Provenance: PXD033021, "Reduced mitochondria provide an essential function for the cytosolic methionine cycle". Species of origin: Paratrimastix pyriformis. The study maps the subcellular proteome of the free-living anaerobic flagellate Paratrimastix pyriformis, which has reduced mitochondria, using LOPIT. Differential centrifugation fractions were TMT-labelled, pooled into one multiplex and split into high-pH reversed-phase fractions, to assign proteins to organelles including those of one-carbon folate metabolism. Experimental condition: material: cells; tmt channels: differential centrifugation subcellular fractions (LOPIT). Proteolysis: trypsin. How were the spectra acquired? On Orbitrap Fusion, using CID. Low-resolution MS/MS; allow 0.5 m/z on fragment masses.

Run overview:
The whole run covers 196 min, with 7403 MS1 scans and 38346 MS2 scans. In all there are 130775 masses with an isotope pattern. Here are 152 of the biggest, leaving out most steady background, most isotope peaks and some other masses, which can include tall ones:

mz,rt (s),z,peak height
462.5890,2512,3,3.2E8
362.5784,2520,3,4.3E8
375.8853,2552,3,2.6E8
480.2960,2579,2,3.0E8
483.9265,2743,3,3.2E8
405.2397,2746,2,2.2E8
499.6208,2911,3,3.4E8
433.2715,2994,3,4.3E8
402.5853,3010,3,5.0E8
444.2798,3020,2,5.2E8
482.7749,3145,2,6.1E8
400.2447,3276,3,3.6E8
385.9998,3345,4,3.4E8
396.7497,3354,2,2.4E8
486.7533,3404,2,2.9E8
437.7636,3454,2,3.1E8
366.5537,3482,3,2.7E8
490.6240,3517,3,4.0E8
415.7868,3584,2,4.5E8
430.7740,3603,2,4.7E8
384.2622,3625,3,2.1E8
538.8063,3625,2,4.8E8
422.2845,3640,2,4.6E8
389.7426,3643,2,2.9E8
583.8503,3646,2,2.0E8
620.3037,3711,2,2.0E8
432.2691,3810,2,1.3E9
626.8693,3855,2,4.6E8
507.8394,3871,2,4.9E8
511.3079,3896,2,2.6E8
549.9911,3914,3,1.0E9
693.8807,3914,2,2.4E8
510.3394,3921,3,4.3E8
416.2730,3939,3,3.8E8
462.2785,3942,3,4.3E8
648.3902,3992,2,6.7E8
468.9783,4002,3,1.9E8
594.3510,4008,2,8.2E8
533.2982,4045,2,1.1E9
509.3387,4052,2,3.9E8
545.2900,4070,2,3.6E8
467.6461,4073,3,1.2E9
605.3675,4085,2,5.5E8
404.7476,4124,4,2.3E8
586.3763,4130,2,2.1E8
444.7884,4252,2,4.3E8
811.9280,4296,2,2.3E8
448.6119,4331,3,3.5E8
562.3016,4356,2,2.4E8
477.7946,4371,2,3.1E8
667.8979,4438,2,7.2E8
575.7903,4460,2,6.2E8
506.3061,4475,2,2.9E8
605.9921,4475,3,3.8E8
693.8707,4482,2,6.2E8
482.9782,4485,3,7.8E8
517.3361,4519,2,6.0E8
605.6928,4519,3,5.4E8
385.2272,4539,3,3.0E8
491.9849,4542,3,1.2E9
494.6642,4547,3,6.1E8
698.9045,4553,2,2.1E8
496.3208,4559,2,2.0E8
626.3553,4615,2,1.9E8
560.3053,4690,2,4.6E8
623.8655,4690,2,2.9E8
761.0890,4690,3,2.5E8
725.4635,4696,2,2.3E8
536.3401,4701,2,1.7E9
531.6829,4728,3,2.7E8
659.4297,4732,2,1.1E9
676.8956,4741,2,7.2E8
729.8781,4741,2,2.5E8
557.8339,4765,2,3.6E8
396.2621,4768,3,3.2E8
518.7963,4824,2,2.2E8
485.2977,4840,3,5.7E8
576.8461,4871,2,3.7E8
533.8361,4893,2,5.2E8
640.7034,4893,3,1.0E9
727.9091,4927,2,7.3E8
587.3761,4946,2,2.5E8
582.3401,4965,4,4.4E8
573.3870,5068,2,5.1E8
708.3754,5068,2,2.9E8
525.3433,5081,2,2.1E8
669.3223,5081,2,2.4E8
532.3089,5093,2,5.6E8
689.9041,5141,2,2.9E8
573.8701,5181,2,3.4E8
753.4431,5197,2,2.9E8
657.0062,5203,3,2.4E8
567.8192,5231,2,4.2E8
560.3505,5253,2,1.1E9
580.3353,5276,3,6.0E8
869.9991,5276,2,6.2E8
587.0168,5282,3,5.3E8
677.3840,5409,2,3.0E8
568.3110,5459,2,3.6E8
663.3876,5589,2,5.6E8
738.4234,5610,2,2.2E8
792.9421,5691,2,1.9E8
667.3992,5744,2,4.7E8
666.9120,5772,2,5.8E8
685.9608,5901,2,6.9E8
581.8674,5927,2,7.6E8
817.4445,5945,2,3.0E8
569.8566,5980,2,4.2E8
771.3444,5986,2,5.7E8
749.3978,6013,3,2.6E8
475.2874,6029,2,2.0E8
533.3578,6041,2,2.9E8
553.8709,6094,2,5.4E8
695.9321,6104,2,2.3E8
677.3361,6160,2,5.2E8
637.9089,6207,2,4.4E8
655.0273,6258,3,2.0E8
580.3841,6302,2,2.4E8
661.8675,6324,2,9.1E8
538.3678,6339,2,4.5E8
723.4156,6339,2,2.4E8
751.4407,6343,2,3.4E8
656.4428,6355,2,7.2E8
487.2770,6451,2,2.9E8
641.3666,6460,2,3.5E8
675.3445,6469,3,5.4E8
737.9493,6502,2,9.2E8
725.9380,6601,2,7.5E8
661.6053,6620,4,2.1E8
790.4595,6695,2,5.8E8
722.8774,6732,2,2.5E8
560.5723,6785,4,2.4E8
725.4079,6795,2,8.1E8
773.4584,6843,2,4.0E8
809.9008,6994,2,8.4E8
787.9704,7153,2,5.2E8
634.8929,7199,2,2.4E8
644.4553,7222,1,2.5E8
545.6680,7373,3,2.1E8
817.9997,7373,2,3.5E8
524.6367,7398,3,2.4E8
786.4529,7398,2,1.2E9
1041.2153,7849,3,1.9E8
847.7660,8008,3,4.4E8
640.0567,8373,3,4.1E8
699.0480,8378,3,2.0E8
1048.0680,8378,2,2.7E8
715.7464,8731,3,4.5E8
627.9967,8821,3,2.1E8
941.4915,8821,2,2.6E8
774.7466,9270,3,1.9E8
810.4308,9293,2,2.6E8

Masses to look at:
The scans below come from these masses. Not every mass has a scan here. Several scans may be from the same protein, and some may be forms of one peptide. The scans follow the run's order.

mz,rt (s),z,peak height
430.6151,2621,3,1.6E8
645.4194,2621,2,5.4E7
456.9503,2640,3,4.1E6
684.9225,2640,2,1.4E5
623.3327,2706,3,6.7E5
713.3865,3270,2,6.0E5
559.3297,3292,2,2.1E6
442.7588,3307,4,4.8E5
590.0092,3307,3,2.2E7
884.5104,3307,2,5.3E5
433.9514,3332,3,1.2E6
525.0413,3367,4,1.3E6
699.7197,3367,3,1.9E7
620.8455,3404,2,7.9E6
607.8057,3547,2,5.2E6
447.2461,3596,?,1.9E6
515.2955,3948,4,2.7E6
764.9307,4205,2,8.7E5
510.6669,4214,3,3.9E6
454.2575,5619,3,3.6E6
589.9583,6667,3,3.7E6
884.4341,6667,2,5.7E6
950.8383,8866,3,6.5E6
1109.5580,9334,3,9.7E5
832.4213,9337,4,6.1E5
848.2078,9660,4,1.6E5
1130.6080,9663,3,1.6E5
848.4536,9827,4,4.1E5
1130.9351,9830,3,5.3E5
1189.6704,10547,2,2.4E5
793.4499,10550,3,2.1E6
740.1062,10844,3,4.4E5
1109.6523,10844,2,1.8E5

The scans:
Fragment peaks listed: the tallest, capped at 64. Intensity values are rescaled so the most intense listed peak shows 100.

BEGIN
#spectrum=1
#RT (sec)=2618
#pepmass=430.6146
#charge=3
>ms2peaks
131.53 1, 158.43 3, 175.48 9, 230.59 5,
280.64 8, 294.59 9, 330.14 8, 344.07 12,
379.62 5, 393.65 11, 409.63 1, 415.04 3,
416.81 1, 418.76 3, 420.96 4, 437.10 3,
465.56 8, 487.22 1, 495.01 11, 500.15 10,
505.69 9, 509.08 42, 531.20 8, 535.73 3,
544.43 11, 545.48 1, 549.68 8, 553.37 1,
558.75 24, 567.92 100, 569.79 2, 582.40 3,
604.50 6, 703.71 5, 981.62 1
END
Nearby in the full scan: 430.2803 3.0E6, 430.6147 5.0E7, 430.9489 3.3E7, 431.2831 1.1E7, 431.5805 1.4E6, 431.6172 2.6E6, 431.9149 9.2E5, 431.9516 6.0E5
Interpretation: [+229.1629]-K[+229.1629]VVSGSVR
Confidence in the match: secure, 99%
From: 60S ribosomal protein L8-3 (PAPYR_2809, A0ABQ8UP62)
Peak annotations:
ion	m/z
b6^2	509.08
b7^2	558.75
b2^2 or y7-NH3^2	344.07
b3^2	393.65
b6-H2O^2	500.15
y5	505.69
b1^2 or y6-NH3^2	294.59
y1	175.48
b7-H2O^2	549.68
b5^2	465.56
y6	604.50
y7	703.71
b4^2	437.10
y1-NH3	158.43

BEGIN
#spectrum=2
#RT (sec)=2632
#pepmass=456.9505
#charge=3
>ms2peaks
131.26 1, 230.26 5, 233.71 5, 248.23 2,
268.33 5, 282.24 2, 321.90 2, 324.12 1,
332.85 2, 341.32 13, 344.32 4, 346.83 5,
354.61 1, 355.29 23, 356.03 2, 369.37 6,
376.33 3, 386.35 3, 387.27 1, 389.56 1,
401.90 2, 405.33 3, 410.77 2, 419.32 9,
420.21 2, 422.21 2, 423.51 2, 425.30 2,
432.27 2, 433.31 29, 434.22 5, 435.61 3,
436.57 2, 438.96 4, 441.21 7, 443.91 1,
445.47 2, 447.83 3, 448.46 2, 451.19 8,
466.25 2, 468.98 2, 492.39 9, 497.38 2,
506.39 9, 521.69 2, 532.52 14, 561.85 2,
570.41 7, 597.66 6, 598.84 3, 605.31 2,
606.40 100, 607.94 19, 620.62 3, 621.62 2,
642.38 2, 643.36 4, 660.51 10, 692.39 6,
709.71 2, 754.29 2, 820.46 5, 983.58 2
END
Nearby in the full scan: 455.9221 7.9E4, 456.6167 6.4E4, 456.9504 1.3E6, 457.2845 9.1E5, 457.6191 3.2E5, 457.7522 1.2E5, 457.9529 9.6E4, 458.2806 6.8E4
Interpretation: [+229.1629]-RPPEQVGK[+229.1629]
Confidence in the match: secure, 99%
From: Cilia-and flagella-associated protein 96 (PAPYR_1457, A0ABQ8URP6)
Peak annotations:
ion	m/z
y2	433.31
b4^2	355.29
y3	532.52
y4	660.51
y7^2	492.39
b5^2	419.32
precursor-H2O^3	451.19
y2 13C	434.22
y1	376.33
b1	386.35
b6^2	468.98

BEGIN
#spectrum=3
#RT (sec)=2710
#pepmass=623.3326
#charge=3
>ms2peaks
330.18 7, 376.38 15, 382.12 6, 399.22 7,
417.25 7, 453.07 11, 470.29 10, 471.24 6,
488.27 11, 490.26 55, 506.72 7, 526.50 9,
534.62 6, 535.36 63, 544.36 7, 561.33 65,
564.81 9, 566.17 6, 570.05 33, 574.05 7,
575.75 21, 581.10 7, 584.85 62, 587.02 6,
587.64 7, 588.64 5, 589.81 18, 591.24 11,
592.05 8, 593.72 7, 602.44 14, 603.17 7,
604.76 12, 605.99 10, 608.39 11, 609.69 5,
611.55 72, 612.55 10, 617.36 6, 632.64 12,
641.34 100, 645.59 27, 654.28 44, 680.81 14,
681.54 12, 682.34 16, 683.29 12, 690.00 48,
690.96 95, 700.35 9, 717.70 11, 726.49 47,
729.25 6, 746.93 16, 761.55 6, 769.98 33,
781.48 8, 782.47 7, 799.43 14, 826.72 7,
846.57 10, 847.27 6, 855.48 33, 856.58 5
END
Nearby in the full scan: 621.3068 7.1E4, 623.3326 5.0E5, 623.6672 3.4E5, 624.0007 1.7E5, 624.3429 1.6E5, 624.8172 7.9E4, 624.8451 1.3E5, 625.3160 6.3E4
Interpretation: ASGNSAVIVGHNAEANK[+229.1629]
Confidence in the match: secure, 99%
From: 60S ribosomal protein L8-3 (PAPYR_2809, A0ABQ8UP62)
Peak annotations:
ion	m/z
y10^2	641.34
y11^2	690.96
y3	561.33
y8^2	535.36
y9^2	584.85
y2	490.26
b15^2	690.00
y12^2	726.49
b14^2	654.28
y15^2	855.48
y13^2	769.98
b13^2	589.81
b16^2	746.93
y1	376.38
b9	799.43
b15-H2O^2	680.81
b6 or b11-H2O^2	488.27
y15-H2O^2	846.57
b8	700.35
y7^2	506.72
b4	330.18
b5-H2O	399.22
b5	417.25

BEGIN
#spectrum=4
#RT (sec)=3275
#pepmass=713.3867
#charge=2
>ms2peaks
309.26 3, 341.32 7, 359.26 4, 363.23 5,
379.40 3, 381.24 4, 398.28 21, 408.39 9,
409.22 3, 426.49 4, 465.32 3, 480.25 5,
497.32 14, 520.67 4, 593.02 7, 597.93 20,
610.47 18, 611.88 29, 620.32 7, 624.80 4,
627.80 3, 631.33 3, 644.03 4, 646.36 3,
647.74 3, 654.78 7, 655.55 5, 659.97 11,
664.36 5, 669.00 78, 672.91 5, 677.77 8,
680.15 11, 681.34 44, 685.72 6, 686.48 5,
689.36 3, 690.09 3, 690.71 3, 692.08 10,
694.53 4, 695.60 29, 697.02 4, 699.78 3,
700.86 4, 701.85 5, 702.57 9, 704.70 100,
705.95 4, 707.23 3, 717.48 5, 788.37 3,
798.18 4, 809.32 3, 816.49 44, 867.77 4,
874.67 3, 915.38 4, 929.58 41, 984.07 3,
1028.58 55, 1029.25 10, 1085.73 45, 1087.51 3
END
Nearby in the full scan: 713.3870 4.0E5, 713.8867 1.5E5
Interpretation: [+229.1629]-ASGNSAVIVGHNA
Confidence in the match: secure, 99%
From: 60S ribosomal protein L8-3 (PAPYR_2809, A0ABQ8UP62)
Peak annotations:
ion	m/z
precursor-H2O^2	704.70
b12^2	669.00
b9	1028.58
b10	1085.73
b7	816.49
b8	929.58
b11^2	611.88
y4	398.28
y6	610.47
y5	497.32
b12-H2O^2	659.97
y3	341.32
y5-NH3	480.25
b6	717.48
y4-NH3	381.24
b5	646.36

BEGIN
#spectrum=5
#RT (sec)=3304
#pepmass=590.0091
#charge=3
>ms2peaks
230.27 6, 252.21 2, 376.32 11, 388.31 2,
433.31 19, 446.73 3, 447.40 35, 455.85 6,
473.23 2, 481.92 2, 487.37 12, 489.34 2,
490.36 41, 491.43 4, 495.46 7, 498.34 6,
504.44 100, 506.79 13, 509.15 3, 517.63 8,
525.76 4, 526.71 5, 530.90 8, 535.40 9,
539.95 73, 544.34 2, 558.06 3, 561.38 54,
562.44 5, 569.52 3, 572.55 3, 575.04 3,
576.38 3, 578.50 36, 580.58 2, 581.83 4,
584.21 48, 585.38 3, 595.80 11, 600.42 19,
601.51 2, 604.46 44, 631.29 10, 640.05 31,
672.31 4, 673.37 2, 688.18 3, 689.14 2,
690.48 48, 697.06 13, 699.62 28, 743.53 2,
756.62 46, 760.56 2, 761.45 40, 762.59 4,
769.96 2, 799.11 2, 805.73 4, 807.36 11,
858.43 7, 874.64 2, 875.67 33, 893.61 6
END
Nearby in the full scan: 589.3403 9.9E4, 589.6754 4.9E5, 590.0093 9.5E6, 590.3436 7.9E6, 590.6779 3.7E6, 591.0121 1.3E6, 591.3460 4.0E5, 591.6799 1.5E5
Compared with scan 3, the neutral mass is about 99.97 Da lighter. Recurring here: scan 3's y1, y2, y3, y7^2 and y8^2. Shifted by that mass, divided by the ion's charge: scan 3's b8 to 600.42 (b4 here), b9 to 699.62 (b5 here), b13^2 to 539.95 (b9^2 here), b14^2 to 604.46 (b10^2 here), b15^2 to 640.05 (b11^2 here).
Interpretation: [+229.1629]-SAVIVGHNAEANK[+229.1629]
Confidence in the match: secure, 99%
From: 60S ribosomal protein L8-3 (PAPYR_2809, A0ABQ8UP62)
Peak annotations:
ion	m/z
b8^2	504.44
b9^2	539.95
y3	561.38
y4	690.48
precursor-H2O^3	584.21
b6	756.62
b10^2	604.46
y2	490.36
y5	761.45
b7^2	447.40
y6	875.67
b11^2	640.05
b5	699.62
b4	600.42
b12^2	697.06
y7^2	506.79
b3	487.37
b10-H2O^2 or b10-NH3^2	595.80
y1	376.32
b11-H2O^2 or b11-NH3^2	631.29
y8^2	535.40
b7	893.61
y3 13C	562.44
y5 13C	762.59
y2 13C	491.43
b4 13C	601.51
b2	388.31
y5-H2O	743.53

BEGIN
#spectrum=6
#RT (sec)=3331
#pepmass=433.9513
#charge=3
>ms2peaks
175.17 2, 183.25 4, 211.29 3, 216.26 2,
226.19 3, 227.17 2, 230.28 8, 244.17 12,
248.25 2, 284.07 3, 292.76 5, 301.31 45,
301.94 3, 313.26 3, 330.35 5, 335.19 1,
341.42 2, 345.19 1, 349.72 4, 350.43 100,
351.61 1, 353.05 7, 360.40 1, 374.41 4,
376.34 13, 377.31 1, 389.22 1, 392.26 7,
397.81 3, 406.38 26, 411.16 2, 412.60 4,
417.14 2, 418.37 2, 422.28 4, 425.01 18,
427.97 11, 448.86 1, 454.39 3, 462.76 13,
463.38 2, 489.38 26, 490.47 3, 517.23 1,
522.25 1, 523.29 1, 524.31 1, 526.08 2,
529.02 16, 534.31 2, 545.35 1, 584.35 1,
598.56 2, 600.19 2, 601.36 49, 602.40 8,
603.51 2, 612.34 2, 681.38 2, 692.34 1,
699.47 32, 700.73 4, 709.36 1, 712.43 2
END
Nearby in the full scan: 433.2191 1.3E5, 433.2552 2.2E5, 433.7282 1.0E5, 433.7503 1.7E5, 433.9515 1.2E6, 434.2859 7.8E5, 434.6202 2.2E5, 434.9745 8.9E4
Interpretation: NEK[+229.1629]PILK[+229.1629]
Confidence in the match: secure, 98%
From: 60S ribosomal protein L8-3 (PAPYR_2809, A0ABQ8UP62)
Peak annotations:
ion	m/z
y4^2	350.43
b3	601.36
b3^2	301.31
y4	699.47
b5^2	406.38
y2	489.38
y5^2	529.02
b6^2	462.76
y1	376.34
b2	244.17
precursor-H2O^3	427.97
b4^2	349.72
b2-H2O	226.19
y2 13C	490.47
b4-NH3	681.38
y1 13C	377.31

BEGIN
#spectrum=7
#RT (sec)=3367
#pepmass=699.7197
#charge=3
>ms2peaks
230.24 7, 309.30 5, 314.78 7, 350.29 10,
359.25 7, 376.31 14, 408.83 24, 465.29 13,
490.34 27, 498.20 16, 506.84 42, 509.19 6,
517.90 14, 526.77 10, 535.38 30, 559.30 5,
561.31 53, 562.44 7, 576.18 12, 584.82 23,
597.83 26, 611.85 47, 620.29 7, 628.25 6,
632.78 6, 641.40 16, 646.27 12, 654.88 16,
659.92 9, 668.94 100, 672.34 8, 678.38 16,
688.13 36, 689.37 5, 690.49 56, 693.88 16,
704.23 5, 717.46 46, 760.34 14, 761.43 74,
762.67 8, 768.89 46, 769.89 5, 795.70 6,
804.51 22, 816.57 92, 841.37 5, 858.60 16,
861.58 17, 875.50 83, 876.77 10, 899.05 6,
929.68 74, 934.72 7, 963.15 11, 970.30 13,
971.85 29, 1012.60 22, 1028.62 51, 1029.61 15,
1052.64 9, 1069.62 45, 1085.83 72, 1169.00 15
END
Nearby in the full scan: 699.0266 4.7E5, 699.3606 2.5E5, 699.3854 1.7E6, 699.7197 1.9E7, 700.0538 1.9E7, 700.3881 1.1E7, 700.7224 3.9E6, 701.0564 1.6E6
Relative to scan 3, this peptide measures about 229.16 Da heavier. The peaks in common include scan 3's y1, y2, y3, y7^2, y8^2, y9^2 and y10^2. Moved by the same mass, divided by the ion's charge: that scan's b4 to 559.30, b5 to 646.27, b8 to 929.68, b9 to 1028.62, b14^2 to 768.89.
Interpretation: [+229.1629]-ASGNSAVIVGHNAEANK[+229.1629]
Confidence in the match: secure, 99%
From: 60S ribosomal protein L8-3 (PAPYR_2809, A0ABQ8UP62)
Peak annotations:
ion	m/z
b12^2	668.94
b7	816.57
y6	875.50
y5	761.43
b8	929.68
y4	690.49
y3	561.31
b9	1028.62
b11^2	611.85
b14^2	768.89
b6	717.46
y8	1069.62
y7^2	506.84
y8^2	535.38
y2	490.34
b7^2	408.83
y9^2	584.82
y7	1012.60
b15^2	804.51
b16^2	861.58
precursor-H2O^3	693.88
y10^2	641.40
y6-NH3	858.60
b9 13C	1029.61
y1	376.31
b8^2	465.29
b5	646.27
b12-H2O^2	659.92
y8-NH3	1052.64
y3 13C	562.44
y16^2	899.05
b15-H2O^2	795.70
b4	559.30

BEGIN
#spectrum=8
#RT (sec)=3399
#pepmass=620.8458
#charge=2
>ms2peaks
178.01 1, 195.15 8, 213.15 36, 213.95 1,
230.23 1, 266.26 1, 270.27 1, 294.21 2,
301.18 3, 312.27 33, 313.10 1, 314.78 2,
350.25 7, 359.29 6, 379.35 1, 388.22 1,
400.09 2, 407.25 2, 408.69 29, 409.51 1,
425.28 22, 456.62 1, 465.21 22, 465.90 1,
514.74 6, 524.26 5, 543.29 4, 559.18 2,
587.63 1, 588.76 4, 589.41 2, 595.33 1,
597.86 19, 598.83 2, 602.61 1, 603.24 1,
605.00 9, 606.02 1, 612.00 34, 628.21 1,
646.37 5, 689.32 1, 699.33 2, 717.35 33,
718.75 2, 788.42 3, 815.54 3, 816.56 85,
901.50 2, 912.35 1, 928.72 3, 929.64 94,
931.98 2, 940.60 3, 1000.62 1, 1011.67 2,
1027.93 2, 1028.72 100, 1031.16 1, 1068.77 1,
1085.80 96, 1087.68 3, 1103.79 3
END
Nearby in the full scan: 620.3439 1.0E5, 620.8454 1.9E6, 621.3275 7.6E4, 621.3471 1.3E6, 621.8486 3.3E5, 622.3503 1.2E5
Compared with scan 4, the neutral mass is about 185.08 Da lighter. The peaks in common include scan 4's b5, b6, b7, b8, b9 and b10. Moved by the same mass: scan 4's y4 to 213.15 (y2 here), y5 to 312.27 (y3 here), y6 to 425.28 (y4 here).
Interpretation: [+229.1629]-ASGNSAVIVGH
Confidence in the match: secure, 99%
From: 60S ribosomal protein L8-3 (PAPYR_2809, A0ABQ8UP62)
Peak annotations:
ion	m/z
b9	1028.72
b10	1085.80
b8	929.64
b7	816.56
y2	213.15
precursor-H2O^2	612.00
y3	312.27
b6	717.35
y4	425.28
y2-H2O	195.15
b5	646.37
y10	940.60
b1	301.18

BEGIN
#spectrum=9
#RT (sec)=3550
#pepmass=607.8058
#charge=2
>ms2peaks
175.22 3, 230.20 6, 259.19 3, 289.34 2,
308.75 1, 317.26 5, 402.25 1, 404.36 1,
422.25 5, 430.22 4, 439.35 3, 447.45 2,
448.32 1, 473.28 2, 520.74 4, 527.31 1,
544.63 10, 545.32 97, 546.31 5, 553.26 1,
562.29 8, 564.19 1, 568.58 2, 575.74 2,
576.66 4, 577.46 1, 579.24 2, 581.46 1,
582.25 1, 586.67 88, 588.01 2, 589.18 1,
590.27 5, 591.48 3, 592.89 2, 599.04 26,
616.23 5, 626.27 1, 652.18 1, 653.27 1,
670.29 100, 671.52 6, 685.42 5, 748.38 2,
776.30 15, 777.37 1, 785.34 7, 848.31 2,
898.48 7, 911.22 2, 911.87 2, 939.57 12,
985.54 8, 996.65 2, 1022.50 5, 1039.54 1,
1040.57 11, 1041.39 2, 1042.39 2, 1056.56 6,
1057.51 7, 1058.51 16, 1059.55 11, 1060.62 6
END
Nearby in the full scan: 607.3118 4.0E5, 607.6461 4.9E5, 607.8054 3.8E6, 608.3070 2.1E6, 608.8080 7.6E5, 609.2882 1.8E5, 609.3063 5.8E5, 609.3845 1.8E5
Interpretation: [+229.1629]-SLDAC[+57.0215]YTR
Confidence in the match: secure, 99%
From: Hydroxymethylglutaryl-CoA synthase (PAPYR_616, A0ABQ8UVY4)
Peak annotations:
ion	m/z
y5	670.29
b3	545.32
precursor-H2O^2	599.04
b5	776.30
b6	939.57
b7	1040.57
y6	785.34
y7	898.48
b1	317.26
b3 13C	546.31
b7-H2O	1022.50
y3-NH3	422.25
b4	616.23
b2	430.22
y2-NH3	259.19
y1	175.22
y3	439.35
a5	748.38
a1	289.34
b7 13C	1041.39
b5 13C	777.37

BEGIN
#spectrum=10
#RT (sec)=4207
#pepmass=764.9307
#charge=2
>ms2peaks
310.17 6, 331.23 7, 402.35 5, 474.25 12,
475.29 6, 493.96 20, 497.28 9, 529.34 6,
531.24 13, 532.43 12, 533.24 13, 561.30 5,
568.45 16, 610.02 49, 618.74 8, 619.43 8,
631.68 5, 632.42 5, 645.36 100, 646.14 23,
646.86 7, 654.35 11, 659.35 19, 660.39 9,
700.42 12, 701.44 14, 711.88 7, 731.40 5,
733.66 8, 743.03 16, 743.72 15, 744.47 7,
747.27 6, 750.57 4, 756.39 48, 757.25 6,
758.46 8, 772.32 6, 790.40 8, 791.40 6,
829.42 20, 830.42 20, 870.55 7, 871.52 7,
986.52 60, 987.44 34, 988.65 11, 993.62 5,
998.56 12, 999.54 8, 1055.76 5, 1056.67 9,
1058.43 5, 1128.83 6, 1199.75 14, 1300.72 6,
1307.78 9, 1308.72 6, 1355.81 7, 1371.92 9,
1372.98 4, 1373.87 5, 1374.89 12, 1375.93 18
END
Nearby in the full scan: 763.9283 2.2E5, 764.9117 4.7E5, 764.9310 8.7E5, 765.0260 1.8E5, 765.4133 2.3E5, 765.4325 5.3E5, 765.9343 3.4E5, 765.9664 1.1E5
Interpretation: [+229.1629]-TAEQVAPQ[+0.9840]TVVR
Confidence in the match: favoured, 80%
From: Ribosome biogenesis protein RLP24 (PAPYR_8883, A0ABQ8UCE0), if the peptide is right
Peak annotations:
ion	m/z
precursor-H2O^2	756.39
b6	829.42
b4	659.35
b3	531.24
y6	700.42
y4	474.25
y9	998.56
b4 13C	660.39
y9 13C	999.54
b5	758.46
b1	331.23
y8	870.55
b2	402.35

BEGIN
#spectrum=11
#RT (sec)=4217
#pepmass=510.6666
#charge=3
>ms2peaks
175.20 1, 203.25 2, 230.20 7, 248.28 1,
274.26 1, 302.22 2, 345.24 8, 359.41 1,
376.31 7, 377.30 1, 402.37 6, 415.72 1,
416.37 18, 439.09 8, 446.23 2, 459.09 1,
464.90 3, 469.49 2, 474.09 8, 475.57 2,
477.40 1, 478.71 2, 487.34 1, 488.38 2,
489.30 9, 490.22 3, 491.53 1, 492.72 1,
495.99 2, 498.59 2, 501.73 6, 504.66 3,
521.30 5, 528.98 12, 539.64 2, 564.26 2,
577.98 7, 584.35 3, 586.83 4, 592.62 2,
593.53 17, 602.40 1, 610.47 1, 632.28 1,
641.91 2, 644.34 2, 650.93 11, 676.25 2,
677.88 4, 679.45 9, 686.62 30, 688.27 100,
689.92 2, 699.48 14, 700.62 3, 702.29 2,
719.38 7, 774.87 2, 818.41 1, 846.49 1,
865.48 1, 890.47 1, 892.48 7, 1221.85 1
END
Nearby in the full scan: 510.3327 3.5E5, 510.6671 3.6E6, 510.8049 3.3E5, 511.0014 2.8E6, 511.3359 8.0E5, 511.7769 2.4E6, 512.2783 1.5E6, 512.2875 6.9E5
Compared with scan 6, this peptide measures about 230.15 Da heavier. The peaks in common include scan 6's y1, y2, y4 and y5^2. Moved by the same mass, divided by the ion's charge: scan 6's b2 to 474.09, b3^2 to 416.37, b4^2 to 464.90, b5^2 to 521.30, b6^2 to 577.98.
Interpretation: [+229.1629]-N[+0.9840]EK[+229.1629]PILK[+229.1629]
Confidence in the match: secure, 98%
From: 60S ribosomal protein L8-3 (PAPYR_2809, A0ABQ8UP62)
Peak annotations:
ion	m/z
b3^2	416.37
y6^2	593.53
y4	699.48
y5^2	528.98
y2	489.30
b2	474.09
b1	345.24
b6^2	577.98
y1	376.31
b5^2	521.30
precursor-H2O^3	504.66
y4 13C	700.62
b4^2	464.90
y2 13C	490.22
a2	446.23
y1 13C	377.30

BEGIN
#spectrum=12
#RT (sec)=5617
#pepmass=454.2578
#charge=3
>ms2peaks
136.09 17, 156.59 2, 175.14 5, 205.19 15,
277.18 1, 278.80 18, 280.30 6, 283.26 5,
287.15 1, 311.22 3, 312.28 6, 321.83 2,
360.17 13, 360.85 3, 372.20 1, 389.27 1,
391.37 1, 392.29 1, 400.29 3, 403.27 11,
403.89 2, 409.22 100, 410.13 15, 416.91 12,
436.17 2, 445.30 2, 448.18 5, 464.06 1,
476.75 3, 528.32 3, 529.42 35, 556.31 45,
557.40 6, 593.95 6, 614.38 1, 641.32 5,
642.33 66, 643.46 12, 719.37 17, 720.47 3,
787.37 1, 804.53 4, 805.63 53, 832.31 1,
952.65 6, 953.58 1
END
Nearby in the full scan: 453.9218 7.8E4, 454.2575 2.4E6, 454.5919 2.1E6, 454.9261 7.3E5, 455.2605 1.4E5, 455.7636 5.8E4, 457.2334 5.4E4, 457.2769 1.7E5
Interpretation: [+229.1629]-GIEIYFPHR
Confidence in the match: secure, 99%
From: Hydroxymethylglutaryl-CoA synthase (PAPYR_616, A0ABQ8UVY4)
Peak annotations:
ion	m/z
y3	409.22
b4	642.33
b5	805.63
y4	556.31
b3	529.42
y4^2	278.80
y5	719.37
Y immonium	136.09
y3 13C	410.13
y3^2	205.19
y5^2	360.17
b4 13C	643.46
y6^2	416.91
b5^2	403.27
y2	312.28
y4 13C	557.40
b8^2	593.95
b6	952.65
y1	175.14
b2	400.29
b6^2	476.75
y5 13C	720.47
b4^2	321.83
b6 13C	953.58

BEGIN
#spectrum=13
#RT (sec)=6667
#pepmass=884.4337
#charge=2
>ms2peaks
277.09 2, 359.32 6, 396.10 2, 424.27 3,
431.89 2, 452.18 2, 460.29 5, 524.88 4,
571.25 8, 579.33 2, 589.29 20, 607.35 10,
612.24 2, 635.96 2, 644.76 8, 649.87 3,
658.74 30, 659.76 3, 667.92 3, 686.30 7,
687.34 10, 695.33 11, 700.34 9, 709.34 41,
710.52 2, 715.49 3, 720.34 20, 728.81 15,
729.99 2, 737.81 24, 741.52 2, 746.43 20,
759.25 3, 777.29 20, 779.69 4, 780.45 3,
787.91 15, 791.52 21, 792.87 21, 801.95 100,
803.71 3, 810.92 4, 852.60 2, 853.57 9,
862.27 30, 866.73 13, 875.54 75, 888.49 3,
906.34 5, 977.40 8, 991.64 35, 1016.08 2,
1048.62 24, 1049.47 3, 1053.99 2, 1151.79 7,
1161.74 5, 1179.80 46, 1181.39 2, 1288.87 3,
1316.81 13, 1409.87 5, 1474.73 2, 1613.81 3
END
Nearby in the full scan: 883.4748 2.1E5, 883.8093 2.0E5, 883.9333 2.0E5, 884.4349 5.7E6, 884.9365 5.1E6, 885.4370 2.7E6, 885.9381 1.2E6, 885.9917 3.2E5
Interpretation: [+229.1629]-ETFLAAEGMHTGQF
Confidence in the match: secure, 99%
From: 60S ribosomal protein L8-3 (PAPYR_2809, A0ABQ8UP62)
Peak annotations:
ion	m/z
b13^2	801.95
precursor-H2O^2	875.54
b9	1179.80
b11^2	709.34
b7	991.64
b6	862.27
b10^2	658.74
b12^2	737.81
b8 or y10	1048.62
b5	791.52
y5	589.29
y6 or b4	720.34
y7	777.29
b10	1316.81
b3	607.35
y5-H2O	571.25
y9	977.40
b1	359.32
y8	906.34
b2	460.29
y13	1409.87
y10^2	524.88
y8-H2O	888.49
y7-H2O	759.25
a3	579.33
b12	1474.73
y4	452.18

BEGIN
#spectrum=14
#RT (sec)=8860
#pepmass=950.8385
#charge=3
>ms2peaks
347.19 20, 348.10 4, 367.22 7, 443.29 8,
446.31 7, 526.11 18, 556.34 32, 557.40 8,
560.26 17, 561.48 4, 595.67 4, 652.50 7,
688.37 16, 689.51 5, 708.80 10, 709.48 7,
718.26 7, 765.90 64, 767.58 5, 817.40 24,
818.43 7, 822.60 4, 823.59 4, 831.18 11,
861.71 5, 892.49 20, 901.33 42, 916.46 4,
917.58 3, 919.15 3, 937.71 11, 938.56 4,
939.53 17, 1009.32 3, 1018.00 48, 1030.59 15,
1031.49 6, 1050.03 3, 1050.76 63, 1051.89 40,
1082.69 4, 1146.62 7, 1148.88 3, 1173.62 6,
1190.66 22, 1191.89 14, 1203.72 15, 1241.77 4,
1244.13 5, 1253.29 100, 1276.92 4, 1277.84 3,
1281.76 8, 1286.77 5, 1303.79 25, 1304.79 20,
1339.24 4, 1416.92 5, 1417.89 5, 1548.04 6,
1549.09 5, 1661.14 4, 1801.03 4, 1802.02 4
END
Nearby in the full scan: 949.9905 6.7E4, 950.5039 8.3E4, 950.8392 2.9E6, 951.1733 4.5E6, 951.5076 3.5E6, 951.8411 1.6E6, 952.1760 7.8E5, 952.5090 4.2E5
Interpretation: [+229.1629]-NVLPIGNLPEGTIIC[+57.0215]NVEQNVGDR
Confidence in the match: secure, 99%
From: 60S ribosomal protein L8-3 (PAPYR_2809, A0ABQ8UP62)
Peak annotations:
ion	m/z
b13-H2O^2	765.90
b8	1050.76
b17^2	1018.00
y16^2	901.33
b8 13C	1051.89
b3	556.34
y11	1303.79
y7	817.40
y10	1190.66
y11 13C	1304.79
y3	347.19
b8^2	526.11
y5	560.26
y6	688.37
y9	1030.59
b7	937.71
b14^2	831.18
y12^2 or b12-H2O^2	708.80
b3 13C	557.40
b2	443.29
y7 13C	818.43
b12^2	718.26
y4	446.31
y11^2	652.50
b13	1548.04
y10-NH3	1173.62
y9 13C	1031.49
b13 13C	1549.09
y6 13C	689.51
y8	916.46
y16 13C	1802.02
y16	1801.03
b7 13C	938.56
b6	823.59
b10	1276.92
b14	1661.14
b10 13C	1277.84

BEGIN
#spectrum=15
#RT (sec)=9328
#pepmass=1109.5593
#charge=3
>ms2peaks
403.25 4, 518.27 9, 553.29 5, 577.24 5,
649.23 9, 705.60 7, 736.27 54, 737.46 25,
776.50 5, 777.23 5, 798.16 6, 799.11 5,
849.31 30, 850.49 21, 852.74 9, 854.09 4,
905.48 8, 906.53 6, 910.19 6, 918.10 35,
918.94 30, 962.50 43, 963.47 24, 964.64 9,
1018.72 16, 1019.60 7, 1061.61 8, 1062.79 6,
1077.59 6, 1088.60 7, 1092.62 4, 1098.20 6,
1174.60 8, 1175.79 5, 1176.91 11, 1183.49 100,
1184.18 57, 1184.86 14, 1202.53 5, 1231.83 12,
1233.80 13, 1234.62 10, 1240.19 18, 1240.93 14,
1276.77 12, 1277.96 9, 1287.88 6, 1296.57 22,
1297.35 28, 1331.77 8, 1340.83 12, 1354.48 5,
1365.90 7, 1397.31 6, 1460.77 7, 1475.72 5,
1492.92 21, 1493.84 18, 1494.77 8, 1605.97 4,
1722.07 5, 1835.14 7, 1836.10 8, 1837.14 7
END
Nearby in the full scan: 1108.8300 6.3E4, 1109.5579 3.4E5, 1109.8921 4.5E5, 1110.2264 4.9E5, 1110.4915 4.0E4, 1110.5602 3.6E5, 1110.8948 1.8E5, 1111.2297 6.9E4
Interpretation: [+229.1629]-ALYQAELSQMQTQISETNVILSMDNNR
Confidence in the match: secure, 99%
From: Keratin, type II cytoskeletal 1 (KRT1, P04264, Homo sapiens) (or a close relative), a common contaminant
Peak annotations:
ion	m/z
b19^2	1183.49
y6	736.27
y8	962.50
y16^2 or b14^2	918.10
y7	849.31
y6 13C	737.46
y8 13C	963.47
b21^2	1296.57
b11 or y13	1492.92
y7 13C	850.49
b7	1018.72
b9	1233.80
y11	1276.77
b9 13C	1234.62
y11 13C	1277.96
y4	518.27
y5	649.23
b13-H2O^2	852.74
y9	1061.61
b6	905.48
b7 13C	1019.60
b4	705.60
b8-NH3	1088.60
y9 13C	1062.79
b5	776.50
b13	1722.07
y3	403.25
y14	1605.97

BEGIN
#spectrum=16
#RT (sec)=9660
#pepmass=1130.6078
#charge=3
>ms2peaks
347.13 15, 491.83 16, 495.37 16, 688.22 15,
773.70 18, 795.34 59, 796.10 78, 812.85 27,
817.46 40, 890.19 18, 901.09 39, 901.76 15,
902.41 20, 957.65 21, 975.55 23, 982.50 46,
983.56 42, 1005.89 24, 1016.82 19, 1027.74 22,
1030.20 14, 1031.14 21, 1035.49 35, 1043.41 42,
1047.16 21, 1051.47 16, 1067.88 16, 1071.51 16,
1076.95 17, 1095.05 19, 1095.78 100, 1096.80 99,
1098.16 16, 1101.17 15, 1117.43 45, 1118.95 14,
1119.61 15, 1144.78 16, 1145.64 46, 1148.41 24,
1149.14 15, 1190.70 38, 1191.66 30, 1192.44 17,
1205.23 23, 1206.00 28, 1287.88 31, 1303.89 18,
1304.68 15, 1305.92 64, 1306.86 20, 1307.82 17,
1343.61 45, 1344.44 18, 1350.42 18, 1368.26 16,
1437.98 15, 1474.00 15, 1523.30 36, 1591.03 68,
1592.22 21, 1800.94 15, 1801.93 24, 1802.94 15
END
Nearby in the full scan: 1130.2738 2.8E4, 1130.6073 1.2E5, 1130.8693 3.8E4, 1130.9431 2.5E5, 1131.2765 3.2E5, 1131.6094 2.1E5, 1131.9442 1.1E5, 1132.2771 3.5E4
Relative to scan 14, this peptide measures about 539.31 Da heavier. The peaks in common include scan 14's y3, y7, y10, y16 and y16^2. Moved by the same mass: scan 14's b3 to 1095.78 (b9 here).
Interpretation: [+229.1629]-AQLAVGNVLPIGNLPEGTIIC[+57.0215]NVEQNVGDR
Confidence in the match: probable, 90%
From: 60S ribosomal protein L8-3 (PAPYR_2809, A0ABQ8UP62)
Peak annotations:
ion	m/z
b9	1095.78
b11	1305.92
y19^2	1043.41
y7	817.46
y16^2	901.09
y10	1190.70
b19-H2O^2	1035.49
y10 13C	1191.66
y21^2	1148.41
y17^2	957.65
b11 13C	1306.86
y3	347.13
y16	1800.94

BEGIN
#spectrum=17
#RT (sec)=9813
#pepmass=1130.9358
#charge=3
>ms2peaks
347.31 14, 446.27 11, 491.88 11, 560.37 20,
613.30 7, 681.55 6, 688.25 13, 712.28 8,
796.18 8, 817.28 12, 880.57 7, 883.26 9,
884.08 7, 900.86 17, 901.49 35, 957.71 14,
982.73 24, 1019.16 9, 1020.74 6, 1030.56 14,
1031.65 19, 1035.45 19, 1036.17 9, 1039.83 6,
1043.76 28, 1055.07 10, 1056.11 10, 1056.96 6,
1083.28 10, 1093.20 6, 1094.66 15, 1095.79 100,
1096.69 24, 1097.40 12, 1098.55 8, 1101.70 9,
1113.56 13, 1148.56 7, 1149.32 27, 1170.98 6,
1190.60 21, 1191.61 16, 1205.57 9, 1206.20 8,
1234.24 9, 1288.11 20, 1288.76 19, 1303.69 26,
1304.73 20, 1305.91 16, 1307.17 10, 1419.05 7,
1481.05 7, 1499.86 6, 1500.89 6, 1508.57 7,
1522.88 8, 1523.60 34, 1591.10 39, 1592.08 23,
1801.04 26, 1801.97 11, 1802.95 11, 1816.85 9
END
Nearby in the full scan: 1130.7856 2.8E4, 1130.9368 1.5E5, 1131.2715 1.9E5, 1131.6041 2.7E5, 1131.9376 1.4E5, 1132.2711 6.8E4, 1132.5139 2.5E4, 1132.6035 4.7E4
Against scan 16, this peptide measures about 0.98 Da heavier. Shared peaks include that scan's b9, y3, y10, y16, y17^2, y19^2 and y21^2.
Interpretation: [+229.1629]-AQLAVGNVLPIGN[+0.9840]LPEGTIIC[+57.0215]NVEQNVGDR
Confidence in the match: probable, 90%
From: 60S ribosomal protein L8-3 (PAPYR_2809, A0ABQ8UP62)
Peak annotations:
ion	m/z
b9	1095.79
b14	1591.10
y19^2	1043.76
y16	1801.04
y11	1303.69
b8	982.73
b9 13C	1096.69
b14 13C	1592.08
y10	1190.60
y11 13C	1304.73
b23^2	1288.11
y5	560.37
y10 13C	1191.61
y3	347.31
y17^2	957.71
y9	1030.56
y16 13C	1801.97
b8^2	491.88
y4	446.27
y22^2	1205.57
b14^2	796.18
b27^2	1522.88
y21^2	1148.56
y13-H2O	1499.86

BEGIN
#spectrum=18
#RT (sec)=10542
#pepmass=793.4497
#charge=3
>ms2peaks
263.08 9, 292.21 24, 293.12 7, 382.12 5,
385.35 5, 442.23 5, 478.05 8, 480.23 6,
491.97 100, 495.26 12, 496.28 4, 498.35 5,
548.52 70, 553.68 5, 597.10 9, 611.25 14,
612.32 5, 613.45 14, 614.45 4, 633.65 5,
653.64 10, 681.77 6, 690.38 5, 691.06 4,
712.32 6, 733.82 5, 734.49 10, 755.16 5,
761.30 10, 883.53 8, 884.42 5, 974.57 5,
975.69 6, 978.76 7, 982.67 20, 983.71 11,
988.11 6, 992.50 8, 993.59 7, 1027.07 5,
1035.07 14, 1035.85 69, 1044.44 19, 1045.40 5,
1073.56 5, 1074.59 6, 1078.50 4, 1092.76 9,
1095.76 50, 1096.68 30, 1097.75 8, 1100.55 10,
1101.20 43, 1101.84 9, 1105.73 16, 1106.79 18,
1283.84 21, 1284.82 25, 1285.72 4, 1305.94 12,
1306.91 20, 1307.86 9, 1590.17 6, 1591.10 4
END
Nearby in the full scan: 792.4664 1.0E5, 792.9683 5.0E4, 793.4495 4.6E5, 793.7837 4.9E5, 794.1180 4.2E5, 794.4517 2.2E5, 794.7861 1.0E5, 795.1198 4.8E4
Compared with scan 17, this peptide measures about 1012.46 Da lighter. Recurring here: scan 17's b8, b8^2 and b9.
Interpretation: [+229.1629]-AQLAVGNVLPIGNLPEGTIIC[+57.0215]
Confidence in the match: probable, 90%
From: 60S ribosomal protein L8-3 (PAPYR_2809, A0ABQ8UP62)
Peak annotations:
ion	m/z
b8^2	491.97
b9^2	548.52
b9	1095.76
b9 13C	1096.68
y2	292.21
y12	1283.84
b8	982.67
b19^2	1044.44
b4	613.45
b11	1305.94
b8 13C	983.71
b11^2	653.64
b20^2	1100.55
b10^2	597.10
b7	883.53
b18-H2O^2	978.76
b14	1590.17
b6^2	385.35
y10	1073.56
b7 13C	884.42
b4 13C	614.45
b14 13C	1591.10

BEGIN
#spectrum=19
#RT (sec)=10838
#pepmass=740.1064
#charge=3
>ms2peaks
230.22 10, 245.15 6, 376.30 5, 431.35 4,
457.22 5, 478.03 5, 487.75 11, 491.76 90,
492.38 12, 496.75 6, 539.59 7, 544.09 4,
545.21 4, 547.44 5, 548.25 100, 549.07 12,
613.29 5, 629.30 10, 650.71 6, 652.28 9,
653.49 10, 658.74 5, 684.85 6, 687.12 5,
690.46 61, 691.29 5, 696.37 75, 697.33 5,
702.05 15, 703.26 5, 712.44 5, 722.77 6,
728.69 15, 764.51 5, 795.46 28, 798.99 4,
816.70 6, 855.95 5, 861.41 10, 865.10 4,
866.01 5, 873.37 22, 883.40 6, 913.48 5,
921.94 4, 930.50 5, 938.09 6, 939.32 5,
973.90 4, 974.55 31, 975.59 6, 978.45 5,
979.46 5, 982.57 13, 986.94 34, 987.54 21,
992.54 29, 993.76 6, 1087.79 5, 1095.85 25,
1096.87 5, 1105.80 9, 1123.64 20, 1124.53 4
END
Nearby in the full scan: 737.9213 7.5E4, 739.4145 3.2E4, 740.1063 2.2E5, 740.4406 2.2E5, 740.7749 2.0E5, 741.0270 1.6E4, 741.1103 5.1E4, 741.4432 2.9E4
Compared with scan 18, this peptide measures about 160.03 Da lighter. Recurring here: that scan's b4, b7, b8, b8^2, b9, b9^2 and b11^2. Moved by the same mass: scan 18's y10 to 913.48 (y9 here), y12 to 1123.64 (y11 here).
Interpretation: [+229.1629]-AQLAVGNVLPIGNLPEGTII
Confidence in the match: probable, 90%
From: 60S ribosomal protein L8-3 (PAPYR_2809, A0ABQ8UP62)
Peak annotations:
ion	m/z
b9^2	548.25
b8^2	491.76
b14^2	795.46
b9	1095.85
b18^2	987.54
y11	1123.64
b8	982.57
y6	629.30
b11^2	653.49
b7	883.40
y2	245.15
b9 13C	1096.87
b4	613.29
b5	712.44
y9	913.48
y11 13C	1124.53

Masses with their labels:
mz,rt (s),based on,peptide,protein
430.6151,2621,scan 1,[+229.1629]-K[+229.1629]VVSGSVR,60S ribosomal protein L8-3 (A0ABQ8UP62)
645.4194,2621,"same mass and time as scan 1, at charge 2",[+229.1629]-K[+229.1629]VVSGSVR,60S ribosomal protein L8-3 (A0ABQ8UP62)
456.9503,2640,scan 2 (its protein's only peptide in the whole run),[+229.1629]-RPPEQVGK[+229.1629],Cilia-and flagella-associated protein 96 (A0ABQ8URP6) (rests on one peptide)
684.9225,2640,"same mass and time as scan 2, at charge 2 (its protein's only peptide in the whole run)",[+229.1629]-RPPEQVGK[+229.1629],Cilia-and flagella-associated protein 96 (A0ABQ8URP6) (rests on one peptide)
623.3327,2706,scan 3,ASGNSAVIVGHNAEANK[+229.1629],60S ribosomal protein L8-3 (A0ABQ8UP62)
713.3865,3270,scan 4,[+229.1629]-ASGNSAVIVGHNA,60S ribosomal protein L8-3 (A0ABQ8UP62)
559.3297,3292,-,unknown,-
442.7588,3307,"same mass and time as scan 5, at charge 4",[+229.1629]-SAVIVGHNAEANK[+229.1629],60S ribosomal protein L8-3 (A0ABQ8UP62)
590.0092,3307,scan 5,[+229.1629]-SAVIVGHNAEANK[+229.1629],60S ribosomal protein L8-3 (A0ABQ8UP62)
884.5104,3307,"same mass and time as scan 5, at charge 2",[+229.1629]-SAVIVGHNAEANK[+229.1629],60S ribosomal protein L8-3 (A0ABQ8UP62)
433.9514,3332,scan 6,NEK[+229.1629]PILK[+229.1629],60S ribosomal protein L8-3 (A0ABQ8UP62)
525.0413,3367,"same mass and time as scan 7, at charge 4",[+229.1629]-ASGNSAVIVGHNAEANK[+229.1629],60S ribosomal protein L8-3 (A0ABQ8UP62)
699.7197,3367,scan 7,[+229.1629]-ASGNSAVIVGHNAEANK[+229.1629],60S ribosomal protein L8-3 (A0ABQ8UP62)
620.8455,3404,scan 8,[+229.1629]-ASGNSAVIVGH,60S ribosomal protein L8-3 (A0ABQ8UP62)
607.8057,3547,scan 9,[+229.1629]-SLDAC[+57.0215]YTR,Hydroxymethylglutaryl-CoA synthase (A0ABQ8UVY4)
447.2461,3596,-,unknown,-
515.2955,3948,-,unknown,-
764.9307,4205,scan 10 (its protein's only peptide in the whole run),[+229.1629]-TAEQVAPQ[+0.9840]TVVR (uncertain),"Ribosome biogenesis protein RLP24 (A0ABQ8UCE0), if the peptide is right (rests on one peptide)"
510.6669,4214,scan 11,[+229.1629]-N[+0.9840]EK[+229.1629]PILK[+229.1629],60S ribosomal protein L8-3 (A0ABQ8UP62)
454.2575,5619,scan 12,[+229.1629]-GIEIYFPHR,Hydroxymethylglutaryl-CoA synthase (A0ABQ8UVY4)
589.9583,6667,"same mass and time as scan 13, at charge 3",[+229.1629]-ETFLAAEGMHTGQF,60S ribosomal protein L8-3 (A0ABQ8UP62)
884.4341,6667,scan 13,[+229.1629]-ETFLAAEGMHTGQF,60S ribosomal protein L8-3 (A0ABQ8UP62)
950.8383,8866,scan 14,[+229.1629]-NVLPIGNLPEGTIIC[+57.0215]NVEQNVGDR,60S ribosomal protein L8-3 (A0ABQ8UP62)
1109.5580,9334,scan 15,[+229.1629]-ALYQAELSQMQTQISETNVILSMDNNR,"KRT1 of Homo sapiens (or a close relative), a contaminant"
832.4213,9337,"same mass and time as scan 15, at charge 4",[+229.1629]-ALYQAELSQMQTQISETNVILSMDNNR,"KRT1 of Homo sapiens (or a close relative), a contaminant"
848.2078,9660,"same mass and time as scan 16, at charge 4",[+229.1629]-AQLAVGNVLPIGNLPEGTIIC[+57.0215]NVEQNVGDR,60S ribosomal protein L8-3 (A0ABQ8UP62)
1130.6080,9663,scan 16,[+229.1629]-AQLAVGNVLPIGNLPEGTIIC[+57.0215]NVEQNVGDR,60S ribosomal protein L8-3 (A0ABQ8UP62)
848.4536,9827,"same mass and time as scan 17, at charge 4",[+229.1629]-AQLAVGNVLPIGN[+0.9840]LPEGTIIC[+57.0215]NVEQNVGDR,60S ribosomal protein L8-3 (A0ABQ8UP62)
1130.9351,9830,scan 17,[+229.1629]-AQLAVGNVLPIGN[+0.9840]LPEGTIIC[+57.0215]NVEQNVGDR,60S ribosomal protein L8-3 (A0ABQ8UP62)
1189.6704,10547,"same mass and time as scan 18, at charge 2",[+229.1629]-AQLAVGNVLPIGNLPEGTIIC[+57.0215],60S ribosomal protein L8-3 (A0ABQ8UP62)
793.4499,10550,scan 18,[+229.1629]-AQLAVGNVLPIGNLPEGTIIC[+57.0215],60S ribosomal protein L8-3 (A0ABQ8UP62)
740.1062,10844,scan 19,[+229.1629]-AQLAVGNVLPIGNLPEGTII,60S ribosomal protein L8-3 (A0ABQ8UP62)
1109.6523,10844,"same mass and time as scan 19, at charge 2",[+229.1629]-AQLAVGNVLPIGNLPEGTII,60S ribosomal protein L8-3 (A0ABQ8UP62)

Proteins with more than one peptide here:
- Scans 1, 3, 4, 5, 6, 7, 8, 11, 13, 14, 16, 17, 18 and 19: 11 peptides of 60S ribosomal protein L8-3 (PAPYR_2809, A0ABQ8UP62). These scans cover residues 567-580, 587-616, 622-638, 649-656 and 668-674 of its 748 residues.
- Scans 9 and 12: 2 peptides of Hydroxymethylglutaryl-CoA synthase (PAPYR_616, A0ABQ8UVY4). These scans cover residues 11-19 and 212-219 of its 451 residues.